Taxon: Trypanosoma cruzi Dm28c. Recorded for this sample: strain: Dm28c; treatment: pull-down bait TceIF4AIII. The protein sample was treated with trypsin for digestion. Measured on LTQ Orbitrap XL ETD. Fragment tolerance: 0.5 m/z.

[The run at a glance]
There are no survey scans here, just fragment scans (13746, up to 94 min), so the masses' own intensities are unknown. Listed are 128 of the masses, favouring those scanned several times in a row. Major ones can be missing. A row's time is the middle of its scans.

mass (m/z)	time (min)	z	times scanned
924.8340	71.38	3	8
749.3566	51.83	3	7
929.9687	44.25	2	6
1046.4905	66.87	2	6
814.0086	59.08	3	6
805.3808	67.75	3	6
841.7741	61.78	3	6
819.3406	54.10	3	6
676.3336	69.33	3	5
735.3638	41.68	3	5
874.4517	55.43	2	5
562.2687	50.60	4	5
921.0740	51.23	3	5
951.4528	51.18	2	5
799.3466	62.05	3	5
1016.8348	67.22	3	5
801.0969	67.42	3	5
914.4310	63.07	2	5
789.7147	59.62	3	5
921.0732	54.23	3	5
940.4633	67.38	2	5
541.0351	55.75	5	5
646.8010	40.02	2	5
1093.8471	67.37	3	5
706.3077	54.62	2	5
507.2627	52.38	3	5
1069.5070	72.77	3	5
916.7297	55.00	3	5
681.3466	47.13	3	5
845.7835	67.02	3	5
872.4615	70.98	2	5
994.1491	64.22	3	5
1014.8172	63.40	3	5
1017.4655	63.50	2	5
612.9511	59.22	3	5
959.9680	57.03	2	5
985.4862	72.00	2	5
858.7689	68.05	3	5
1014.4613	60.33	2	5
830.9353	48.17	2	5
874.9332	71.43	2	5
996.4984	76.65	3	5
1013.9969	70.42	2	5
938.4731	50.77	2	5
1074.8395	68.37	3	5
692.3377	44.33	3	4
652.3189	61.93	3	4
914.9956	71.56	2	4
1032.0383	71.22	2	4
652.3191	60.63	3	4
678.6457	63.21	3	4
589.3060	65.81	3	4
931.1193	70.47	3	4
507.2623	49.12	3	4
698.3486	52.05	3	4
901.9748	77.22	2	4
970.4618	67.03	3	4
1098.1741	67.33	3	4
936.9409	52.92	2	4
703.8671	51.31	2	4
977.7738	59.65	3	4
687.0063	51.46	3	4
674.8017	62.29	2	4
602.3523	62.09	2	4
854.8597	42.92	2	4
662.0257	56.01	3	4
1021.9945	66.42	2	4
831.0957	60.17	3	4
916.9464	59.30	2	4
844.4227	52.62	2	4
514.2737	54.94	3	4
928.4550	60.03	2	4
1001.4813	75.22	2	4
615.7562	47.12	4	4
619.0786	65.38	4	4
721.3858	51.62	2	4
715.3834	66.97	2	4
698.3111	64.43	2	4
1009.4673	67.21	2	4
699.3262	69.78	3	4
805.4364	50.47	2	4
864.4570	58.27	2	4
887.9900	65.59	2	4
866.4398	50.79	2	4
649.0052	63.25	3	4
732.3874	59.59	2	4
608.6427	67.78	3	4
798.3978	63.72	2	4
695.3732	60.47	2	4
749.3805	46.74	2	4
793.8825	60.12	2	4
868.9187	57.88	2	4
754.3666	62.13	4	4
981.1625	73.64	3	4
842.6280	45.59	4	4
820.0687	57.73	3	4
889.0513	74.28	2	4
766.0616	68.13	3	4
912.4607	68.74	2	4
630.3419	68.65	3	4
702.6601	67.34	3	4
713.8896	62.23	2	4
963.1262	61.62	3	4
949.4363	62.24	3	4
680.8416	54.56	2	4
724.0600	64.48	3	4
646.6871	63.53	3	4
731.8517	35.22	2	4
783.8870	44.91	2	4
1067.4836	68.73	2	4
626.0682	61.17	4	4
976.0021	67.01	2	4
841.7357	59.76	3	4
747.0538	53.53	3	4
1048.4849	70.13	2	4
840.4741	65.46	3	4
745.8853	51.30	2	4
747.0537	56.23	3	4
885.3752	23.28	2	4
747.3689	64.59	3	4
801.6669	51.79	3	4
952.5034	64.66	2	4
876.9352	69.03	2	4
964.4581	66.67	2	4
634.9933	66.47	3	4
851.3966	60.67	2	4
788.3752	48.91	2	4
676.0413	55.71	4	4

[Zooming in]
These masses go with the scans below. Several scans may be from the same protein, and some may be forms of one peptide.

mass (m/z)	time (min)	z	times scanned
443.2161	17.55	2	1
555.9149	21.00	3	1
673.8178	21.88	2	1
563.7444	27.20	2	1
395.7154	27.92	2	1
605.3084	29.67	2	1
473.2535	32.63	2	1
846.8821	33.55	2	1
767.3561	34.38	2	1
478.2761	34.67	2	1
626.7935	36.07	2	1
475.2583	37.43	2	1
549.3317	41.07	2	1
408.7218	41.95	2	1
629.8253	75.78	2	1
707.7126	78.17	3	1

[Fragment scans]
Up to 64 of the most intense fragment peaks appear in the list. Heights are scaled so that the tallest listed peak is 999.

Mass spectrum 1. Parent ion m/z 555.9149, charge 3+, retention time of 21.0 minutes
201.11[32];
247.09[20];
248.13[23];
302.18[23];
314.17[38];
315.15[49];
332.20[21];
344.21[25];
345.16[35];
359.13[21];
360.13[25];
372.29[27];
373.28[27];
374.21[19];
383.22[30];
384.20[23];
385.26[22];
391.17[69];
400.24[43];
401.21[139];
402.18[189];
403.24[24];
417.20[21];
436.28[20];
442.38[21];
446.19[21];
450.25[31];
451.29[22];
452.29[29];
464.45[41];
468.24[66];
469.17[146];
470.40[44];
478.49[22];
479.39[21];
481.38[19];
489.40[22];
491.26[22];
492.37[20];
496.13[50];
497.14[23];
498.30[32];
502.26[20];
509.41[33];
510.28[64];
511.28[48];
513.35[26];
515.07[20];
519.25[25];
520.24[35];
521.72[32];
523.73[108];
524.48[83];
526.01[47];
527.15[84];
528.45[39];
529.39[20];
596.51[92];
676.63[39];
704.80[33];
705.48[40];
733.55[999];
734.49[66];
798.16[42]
ID: AEGGC(cam)SLC(cam)DASGRPTK
Conf.: 99%
Marked peaks: 201.11 = b2, 248.13 = y2, 315.15 = b4, 345.16 = y3, 596.51 = y11 2+, 733.55 = y14 2+

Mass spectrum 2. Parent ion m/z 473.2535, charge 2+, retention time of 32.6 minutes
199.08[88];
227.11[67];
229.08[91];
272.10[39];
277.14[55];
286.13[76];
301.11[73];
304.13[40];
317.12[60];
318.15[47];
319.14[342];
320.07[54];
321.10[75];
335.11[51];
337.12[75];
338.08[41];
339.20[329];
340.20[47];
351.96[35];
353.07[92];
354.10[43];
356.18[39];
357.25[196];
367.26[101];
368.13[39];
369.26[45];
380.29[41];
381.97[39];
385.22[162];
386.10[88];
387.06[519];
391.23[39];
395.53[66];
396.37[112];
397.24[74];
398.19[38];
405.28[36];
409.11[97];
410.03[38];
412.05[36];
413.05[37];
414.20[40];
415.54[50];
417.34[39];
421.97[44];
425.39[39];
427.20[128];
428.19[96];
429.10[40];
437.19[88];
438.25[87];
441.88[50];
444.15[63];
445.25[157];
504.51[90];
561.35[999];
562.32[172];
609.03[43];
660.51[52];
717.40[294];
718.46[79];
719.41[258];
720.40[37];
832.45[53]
ID: LDGVGSIER
Conf.: 99%
Marked peaks: 229.08 = b2, 304.13 = y2, 357.25 = a4, 367.26 = b4-H2O, 385.22 = b4, 414.20 = a5, 417.34 = y3, 561.35 = y5, 562.32 = y5 isotope, 717.40 = y7, 718.46 = y7 isotope, 832.45 = y8

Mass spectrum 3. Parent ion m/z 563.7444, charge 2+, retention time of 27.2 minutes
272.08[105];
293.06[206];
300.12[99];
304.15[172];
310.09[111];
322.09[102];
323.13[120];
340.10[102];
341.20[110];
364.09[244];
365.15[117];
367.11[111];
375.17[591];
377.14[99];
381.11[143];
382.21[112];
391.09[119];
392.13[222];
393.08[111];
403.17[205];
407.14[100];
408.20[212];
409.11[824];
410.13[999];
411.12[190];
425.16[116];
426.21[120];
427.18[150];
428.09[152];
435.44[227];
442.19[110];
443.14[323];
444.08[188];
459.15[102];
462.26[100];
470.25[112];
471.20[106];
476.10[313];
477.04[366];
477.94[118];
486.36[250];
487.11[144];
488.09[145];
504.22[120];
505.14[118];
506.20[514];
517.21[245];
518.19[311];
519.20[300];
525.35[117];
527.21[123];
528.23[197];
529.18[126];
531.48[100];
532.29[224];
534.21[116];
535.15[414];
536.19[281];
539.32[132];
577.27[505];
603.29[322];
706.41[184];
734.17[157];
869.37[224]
ID: EQYEAMAER
Conf.: 95%
Marked peaks: 304.15 = y2, 375.17 = y3, 403.17 = b3-H2O, 506.20 = y4, 577.27 = y5, 603.29 = b5-H2O, 706.41 = y6, 734.17 = b6-H2O, 869.37 = y7

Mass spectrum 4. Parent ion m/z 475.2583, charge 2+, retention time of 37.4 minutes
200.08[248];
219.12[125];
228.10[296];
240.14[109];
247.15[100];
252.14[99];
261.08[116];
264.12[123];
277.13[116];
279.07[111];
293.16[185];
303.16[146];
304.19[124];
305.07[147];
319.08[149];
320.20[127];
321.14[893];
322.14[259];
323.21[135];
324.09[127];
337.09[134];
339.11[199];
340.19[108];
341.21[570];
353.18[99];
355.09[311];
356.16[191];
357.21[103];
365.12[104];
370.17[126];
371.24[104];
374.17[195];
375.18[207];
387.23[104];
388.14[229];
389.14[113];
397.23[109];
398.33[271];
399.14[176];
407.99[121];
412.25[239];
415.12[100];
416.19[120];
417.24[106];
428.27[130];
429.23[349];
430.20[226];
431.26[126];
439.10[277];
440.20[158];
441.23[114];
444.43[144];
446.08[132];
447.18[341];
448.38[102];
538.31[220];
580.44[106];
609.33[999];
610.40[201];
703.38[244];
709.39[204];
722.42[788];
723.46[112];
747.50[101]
ID: NLIAYAER
Conf.: 95%
Marked peaks: 200.08 = a2, 228.10 = b2, 304.19 = y2, 341.21 = b3, 375.18 = y3, 412.25 = b4, 538.31 = y4, 609.33 = y5, 610.40 = y5 isotope, 722.42 = y6, 723.46 = y6 isotope

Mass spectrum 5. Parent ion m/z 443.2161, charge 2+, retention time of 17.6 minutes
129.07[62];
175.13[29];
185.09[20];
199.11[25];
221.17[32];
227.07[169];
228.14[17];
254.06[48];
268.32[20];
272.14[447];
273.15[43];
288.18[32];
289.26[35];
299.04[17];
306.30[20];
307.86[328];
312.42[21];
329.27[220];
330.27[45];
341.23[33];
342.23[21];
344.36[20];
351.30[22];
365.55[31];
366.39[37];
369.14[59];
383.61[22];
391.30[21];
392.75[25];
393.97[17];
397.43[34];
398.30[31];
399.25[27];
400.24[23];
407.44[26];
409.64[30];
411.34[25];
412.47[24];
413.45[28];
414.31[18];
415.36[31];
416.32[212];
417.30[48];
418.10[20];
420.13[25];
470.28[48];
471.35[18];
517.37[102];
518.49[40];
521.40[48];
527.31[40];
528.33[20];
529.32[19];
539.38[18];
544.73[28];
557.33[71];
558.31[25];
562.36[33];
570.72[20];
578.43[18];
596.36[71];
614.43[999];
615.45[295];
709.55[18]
ID: SPGGMSPPR
Conf.: 40%
Close rivals: anything else (confidence 60%)
Marked peaks: 175.13 = y1, 272.14 = y2, 369.14 = y3, 517.37 = b6, 518.49 = b6 isotope, 596.36 = b7-H2O, 614.43 = b7, 615.45 = b7 isotope

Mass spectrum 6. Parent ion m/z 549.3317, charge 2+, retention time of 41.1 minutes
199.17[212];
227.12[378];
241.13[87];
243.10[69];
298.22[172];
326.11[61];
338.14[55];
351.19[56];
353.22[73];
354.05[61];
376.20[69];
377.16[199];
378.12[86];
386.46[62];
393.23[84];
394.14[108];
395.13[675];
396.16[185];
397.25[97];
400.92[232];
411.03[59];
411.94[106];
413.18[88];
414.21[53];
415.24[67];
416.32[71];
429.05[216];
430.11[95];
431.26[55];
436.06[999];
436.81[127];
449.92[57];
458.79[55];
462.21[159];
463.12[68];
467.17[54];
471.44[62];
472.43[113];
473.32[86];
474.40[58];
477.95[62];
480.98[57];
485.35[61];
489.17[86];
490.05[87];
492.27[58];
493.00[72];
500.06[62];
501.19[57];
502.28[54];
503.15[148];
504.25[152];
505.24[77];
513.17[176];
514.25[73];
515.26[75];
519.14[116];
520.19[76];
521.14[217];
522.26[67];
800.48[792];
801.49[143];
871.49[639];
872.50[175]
ID: LLAPVNETLK
Conf.: 95%
Marked peaks: 199.17 = a2, 227.12 = b2, 243.10 = y2-NH3, 298.22 = b3, 377.16 = b4-H2O, 395.13 = b4, 396.16 = b4 isotope, 400.92 = y7 2+, 436.06 = y8 2+, 800.48 = y7, 801.49 = y7 isotope, 871.49 = y8, 872.50 = y8 isotope

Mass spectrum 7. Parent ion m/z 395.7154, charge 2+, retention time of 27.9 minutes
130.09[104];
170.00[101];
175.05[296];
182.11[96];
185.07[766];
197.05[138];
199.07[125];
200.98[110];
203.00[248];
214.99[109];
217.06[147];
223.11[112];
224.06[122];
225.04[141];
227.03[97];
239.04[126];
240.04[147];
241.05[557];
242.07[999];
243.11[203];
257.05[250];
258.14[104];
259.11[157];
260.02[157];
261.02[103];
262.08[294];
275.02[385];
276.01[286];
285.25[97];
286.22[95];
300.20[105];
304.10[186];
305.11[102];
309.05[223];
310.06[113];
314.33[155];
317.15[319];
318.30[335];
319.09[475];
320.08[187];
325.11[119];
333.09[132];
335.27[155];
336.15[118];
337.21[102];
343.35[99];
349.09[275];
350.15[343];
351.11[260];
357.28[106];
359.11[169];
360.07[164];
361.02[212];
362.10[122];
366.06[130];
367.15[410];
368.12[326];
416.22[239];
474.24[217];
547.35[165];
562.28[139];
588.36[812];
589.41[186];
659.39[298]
ID: MANVLSR
Conf.: 99%
Marked peaks: 175.05 = y1 or a2, 185.07 = b2-H2O, 203.00 = b2, 262.08 = y2, 317.15 = b3, 416.22 = b4, 474.24 = y4, 588.36 = y5, 589.41 = y5 isotope, 659.39 = y6

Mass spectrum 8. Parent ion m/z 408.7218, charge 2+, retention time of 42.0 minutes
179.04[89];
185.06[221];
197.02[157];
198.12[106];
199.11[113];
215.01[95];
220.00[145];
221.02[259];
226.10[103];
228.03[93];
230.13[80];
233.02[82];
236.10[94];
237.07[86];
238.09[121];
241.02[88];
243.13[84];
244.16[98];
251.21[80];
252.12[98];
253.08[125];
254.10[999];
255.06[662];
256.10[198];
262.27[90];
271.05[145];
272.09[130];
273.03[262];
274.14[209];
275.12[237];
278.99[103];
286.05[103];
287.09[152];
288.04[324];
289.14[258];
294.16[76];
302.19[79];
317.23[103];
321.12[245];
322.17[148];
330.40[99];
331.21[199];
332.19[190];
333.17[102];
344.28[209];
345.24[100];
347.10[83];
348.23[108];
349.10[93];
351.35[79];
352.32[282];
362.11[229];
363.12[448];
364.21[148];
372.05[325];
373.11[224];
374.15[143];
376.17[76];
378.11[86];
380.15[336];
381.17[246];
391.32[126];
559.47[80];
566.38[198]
ID: unknown

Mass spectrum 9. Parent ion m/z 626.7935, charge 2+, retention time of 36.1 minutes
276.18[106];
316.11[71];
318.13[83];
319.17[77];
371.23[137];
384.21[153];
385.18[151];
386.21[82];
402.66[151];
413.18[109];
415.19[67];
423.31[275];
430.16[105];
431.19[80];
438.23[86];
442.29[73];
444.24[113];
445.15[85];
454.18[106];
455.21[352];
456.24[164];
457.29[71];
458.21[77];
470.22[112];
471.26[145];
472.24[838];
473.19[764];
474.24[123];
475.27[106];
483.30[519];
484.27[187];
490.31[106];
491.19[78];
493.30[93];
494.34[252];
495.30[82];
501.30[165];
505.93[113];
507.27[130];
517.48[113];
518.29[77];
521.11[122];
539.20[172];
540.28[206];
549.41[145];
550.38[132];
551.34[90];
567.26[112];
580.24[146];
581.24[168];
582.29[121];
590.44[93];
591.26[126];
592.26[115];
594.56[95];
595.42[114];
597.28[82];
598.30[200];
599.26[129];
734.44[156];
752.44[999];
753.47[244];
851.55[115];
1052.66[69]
ID: EASNVEEAFTR
Conf.: 99%
Marked peaks: 276.18 = y2, 384.21 = b4-H2O, 423.31 = y3, 483.30 = y8 2+ or b5-H2O, 494.34 = y4, 495.30 = y4 isotope, 501.30 = b5, 734.44 = y6-H2O, 752.44 = y6, 753.47 = y6 isotope, 851.55 = y7, 1052.66 = y9

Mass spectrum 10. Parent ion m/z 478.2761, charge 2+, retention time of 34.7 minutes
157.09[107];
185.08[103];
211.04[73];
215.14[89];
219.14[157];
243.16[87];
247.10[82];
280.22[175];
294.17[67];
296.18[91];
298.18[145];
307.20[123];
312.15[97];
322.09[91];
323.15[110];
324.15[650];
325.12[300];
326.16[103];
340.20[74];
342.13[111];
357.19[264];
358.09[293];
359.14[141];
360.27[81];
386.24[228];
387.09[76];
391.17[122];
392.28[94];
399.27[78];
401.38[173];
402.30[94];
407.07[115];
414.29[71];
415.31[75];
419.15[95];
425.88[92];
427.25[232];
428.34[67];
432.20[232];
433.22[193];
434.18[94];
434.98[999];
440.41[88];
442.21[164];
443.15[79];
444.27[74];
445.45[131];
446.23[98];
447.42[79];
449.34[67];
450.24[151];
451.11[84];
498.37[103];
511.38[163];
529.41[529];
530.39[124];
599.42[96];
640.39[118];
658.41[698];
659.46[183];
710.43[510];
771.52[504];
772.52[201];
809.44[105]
ID: SPLEATPLK
Conf.: 99%
Marked peaks: 157.09 = a2, 185.08 = b2, 243.16 = y2-NH3, 280.22 = b3-H2O, 298.18 = b3, 340.20 = y3-NH3, 357.19 = y3, 386.24 = y7 2+, 399.27 = a4, 427.25 = b4, 428.34 = b4 isotope, 434.98 = y8 2+, 498.37 = b5, 511.38 = y5-H2O, 529.41 = y5, 530.39 = y5 isotope, 599.42 = b6, 640.39 = y6-H2O, 658.41 = y6, 659.46 = y6 isotope, 771.52 = y7, 772.52 = y7 isotope, 809.44 = b8

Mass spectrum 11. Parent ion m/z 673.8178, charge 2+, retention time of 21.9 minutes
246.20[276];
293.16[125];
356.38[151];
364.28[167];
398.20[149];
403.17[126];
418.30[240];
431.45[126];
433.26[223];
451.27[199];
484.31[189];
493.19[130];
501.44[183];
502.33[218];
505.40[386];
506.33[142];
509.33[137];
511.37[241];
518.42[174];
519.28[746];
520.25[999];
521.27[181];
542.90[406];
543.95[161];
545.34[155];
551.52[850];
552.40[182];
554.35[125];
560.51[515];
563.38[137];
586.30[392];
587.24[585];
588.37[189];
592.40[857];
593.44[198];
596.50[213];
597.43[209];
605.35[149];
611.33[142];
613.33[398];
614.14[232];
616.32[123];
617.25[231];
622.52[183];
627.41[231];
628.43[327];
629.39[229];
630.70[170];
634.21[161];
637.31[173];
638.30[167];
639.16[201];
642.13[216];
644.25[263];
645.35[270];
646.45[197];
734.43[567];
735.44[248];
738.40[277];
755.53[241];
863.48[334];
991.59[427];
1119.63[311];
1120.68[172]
ID: NIQQEAASSGDAR
Conf.: 99%
Marked peaks: 246.20 = y2, 356.38 = b3, 418.30 = y4, 484.31 = b4, 505.40 = y5, 506.33 = y5 isotope, 560.51 = y11 2+, 592.40 = y6, 593.44 = y6 isotope, 613.33 = b5, 645.35 = y7-H2O, 734.43 = y8, 735.44 = y8 isotope, 738.40 = b7-NH3, 755.53 = b7, 863.48 = y9, 991.59 = y10, 1119.63 = y11, 1120.68 = y11 isotope

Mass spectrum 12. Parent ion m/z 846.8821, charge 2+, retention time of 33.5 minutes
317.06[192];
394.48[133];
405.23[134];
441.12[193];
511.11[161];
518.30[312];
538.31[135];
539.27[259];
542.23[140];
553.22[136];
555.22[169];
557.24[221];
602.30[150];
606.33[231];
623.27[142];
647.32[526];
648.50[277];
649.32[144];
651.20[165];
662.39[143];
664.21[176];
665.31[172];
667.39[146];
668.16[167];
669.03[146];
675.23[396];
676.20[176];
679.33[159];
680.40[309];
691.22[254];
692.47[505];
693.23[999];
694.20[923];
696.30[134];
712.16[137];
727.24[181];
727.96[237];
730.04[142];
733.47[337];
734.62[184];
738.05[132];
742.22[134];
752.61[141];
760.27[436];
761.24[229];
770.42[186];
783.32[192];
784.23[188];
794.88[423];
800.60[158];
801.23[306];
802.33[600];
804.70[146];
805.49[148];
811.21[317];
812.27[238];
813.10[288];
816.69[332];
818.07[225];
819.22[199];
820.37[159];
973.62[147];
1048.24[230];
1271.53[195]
ID: DAENNTNSSIEIEEK
Conf.: 90%
Marked peaks: 405.23 = y3, 518.30 = y4, 647.32 = y5, 648.50 = y5 isotope, 742.22 = b7-NH3 or y6-H2O, 760.27 = y6, 761.24 = y6 isotope, 1271.53 = b12-NH3

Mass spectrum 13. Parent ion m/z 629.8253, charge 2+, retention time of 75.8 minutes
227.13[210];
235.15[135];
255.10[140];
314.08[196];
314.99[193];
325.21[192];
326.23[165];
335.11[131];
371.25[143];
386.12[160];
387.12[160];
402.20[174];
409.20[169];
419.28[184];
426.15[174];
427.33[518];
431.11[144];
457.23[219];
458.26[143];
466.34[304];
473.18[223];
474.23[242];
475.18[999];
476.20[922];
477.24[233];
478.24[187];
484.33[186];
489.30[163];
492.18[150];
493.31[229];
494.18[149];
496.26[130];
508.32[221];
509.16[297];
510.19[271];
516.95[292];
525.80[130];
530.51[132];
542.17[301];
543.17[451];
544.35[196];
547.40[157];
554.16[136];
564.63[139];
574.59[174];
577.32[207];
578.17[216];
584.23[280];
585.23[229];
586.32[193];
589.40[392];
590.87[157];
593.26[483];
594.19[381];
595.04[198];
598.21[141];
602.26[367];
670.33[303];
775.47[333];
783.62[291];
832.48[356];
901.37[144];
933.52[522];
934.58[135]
ID: (ac)-ALVTGWIDDAR
Conf.: 99%
Marked peaks: 227.13 = b2, 326.23 = b3, 427.33 = b4, 466.34 = b5-H2O, 484.33 = b5, 516.95 = y9 2+, 589.40 = y5, 670.33 = b6, 775.47 = y6, 832.48 = y7, 933.52 = y8, 934.58 = y8 isotope

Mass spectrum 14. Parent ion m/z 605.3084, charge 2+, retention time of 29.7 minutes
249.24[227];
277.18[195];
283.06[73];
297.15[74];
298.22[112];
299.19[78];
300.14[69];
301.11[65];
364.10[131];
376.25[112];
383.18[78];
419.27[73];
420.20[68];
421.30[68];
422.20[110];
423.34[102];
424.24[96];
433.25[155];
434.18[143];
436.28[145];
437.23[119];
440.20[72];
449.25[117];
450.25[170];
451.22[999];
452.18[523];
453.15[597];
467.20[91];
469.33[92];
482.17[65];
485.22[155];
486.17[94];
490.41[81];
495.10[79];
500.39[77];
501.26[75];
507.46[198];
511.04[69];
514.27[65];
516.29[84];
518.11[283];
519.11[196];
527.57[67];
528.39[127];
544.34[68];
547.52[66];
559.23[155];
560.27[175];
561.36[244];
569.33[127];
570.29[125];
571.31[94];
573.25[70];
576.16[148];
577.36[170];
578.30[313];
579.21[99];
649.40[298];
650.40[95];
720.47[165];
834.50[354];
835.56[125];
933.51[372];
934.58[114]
ID: LYVNAAAASDSK
Conf.: 99%
Marked peaks: 249.24 = a2, 277.18 = b2, 376.25 = b3, 419.27 = y4-NH3, 436.28 = y4, 490.41 = b4, 544.34 = b5-NH3, 561.36 = b5, 578.30 = y6, 579.21 = y6 isotope, 649.40 = y7, 650.40 = y7 isotope, 720.47 = y8, 834.50 = y9, 835.56 = y9 isotope, 933.51 = y10, 934.58 = y10 isotope

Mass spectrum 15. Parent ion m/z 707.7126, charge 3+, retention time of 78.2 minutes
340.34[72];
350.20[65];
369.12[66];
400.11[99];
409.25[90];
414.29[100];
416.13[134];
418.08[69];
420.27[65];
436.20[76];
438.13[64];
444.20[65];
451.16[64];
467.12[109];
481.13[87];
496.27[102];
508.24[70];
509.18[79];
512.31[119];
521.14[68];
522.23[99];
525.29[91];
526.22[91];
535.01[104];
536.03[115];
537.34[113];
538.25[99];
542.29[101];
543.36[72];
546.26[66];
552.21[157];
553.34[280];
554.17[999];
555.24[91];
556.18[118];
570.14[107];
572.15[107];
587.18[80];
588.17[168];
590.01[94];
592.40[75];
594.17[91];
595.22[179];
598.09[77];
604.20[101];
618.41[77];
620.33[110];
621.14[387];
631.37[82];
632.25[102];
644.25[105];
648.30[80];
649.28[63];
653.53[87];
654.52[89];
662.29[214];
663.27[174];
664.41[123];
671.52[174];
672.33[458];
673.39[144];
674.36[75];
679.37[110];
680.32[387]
ID: none found

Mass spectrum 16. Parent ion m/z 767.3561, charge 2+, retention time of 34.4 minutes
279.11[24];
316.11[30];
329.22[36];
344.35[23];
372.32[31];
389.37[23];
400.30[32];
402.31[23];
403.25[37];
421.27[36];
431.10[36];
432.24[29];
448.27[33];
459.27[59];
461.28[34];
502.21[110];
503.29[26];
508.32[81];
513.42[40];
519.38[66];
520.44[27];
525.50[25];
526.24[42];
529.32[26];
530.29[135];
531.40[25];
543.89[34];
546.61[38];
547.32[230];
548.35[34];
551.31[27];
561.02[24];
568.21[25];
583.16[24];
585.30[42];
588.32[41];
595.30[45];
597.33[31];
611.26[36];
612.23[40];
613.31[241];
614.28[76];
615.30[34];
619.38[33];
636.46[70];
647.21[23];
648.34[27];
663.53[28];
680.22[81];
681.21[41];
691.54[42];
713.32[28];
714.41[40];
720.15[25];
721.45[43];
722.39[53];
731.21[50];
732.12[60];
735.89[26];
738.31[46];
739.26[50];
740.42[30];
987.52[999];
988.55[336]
ID: FADNVPSAEETEPK
Conf.: 90%
Marked peaks: 316.11 = b3-H2O, 431.10 = b4-NH3, 448.27 = b4, 529.32 = b5-H2O, 530.29 = b5-NH3, 531.40 = b5-NH3 isotope, 547.32 = b5, 548.35 = b5 isotope, 585.30 = y5-H2O, 713.32 = b7-H2O, 731.21 = b7, 987.52 = y9, 988.55 = y9 isotope

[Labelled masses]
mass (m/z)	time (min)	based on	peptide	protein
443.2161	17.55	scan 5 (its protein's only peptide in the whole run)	SPGGMSPPR (only a guess)	Translation initiation factor eIF2B subunit delta (V5BHQ4), if the peptide is right (rests on one peptide)
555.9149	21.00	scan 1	AEGGC(cam)SLC(cam)DASGRPTK	N-acetylglucosamine-6-phosphate deacetylase-like protein (V5C012)
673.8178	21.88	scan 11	NIQQEAASSGDAR	SAM domain-containing protein (V5C230)
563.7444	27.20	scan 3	EQYEAMAER	-
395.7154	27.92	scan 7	MANVLSR	AB hydrolase-1 domain-containing protein (V5BBC2)
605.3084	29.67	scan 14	LYVNAAAASDSK	Heat shock protein (V5DFF3)
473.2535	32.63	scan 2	LDGVGSIER	N-acetylglucosamine-6-phosphate deacetylase-like protein (V5C012)
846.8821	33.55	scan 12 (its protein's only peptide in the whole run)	DAENNTNSSIEIEEK	Structural maintenance of chromosomes protein (A0A2V2VAM6) (rests on one peptide)
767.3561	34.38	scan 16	FADNVPSAEETEPK	serine--tRNA ligase (V5DSV1)
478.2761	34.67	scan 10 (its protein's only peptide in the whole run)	SPLEATPLK	Nucleoporin (V5BYJ7) (rests on one peptide)
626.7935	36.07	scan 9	EASNVEEAFTR	Putative ras-related protein RAB1A (A0A2V2V7W0)
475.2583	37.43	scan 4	NLIAYAER	AB hydrolase-1 domain-containing protein (V5BBC2)
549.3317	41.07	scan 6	LLAPVNETLK	SAM domain-containing protein (V5C230)
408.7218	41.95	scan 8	not assigned	-
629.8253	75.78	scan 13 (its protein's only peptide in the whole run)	(ac)-ALVTGWIDDAR	Cyclin 12, L-type (V5BNQ3) (rests on one peptide)
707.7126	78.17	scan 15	not assigned	-

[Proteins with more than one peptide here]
- Scans 1 and 2: 2 peptides of N-acetylglucosamine-6-phosphate deacetylase-like protein (TCDM_01242, V5C012). These scans cover residues 328-343 and 384-392 of its 433 residues.
- Scans 4 and 7: 2 peptides of AB hydrolase-1 domain-containing protein (TCDM_00679, V5BBC2). These scans cover residues 156-162 and 278-285 of its 427 residues.
- Scans 6 and 11: 2 peptides of SAM domain-containing protein (TCDM_00291, V5C230). These scans cover residues 360-372 and 688-697 of its 1589 residues.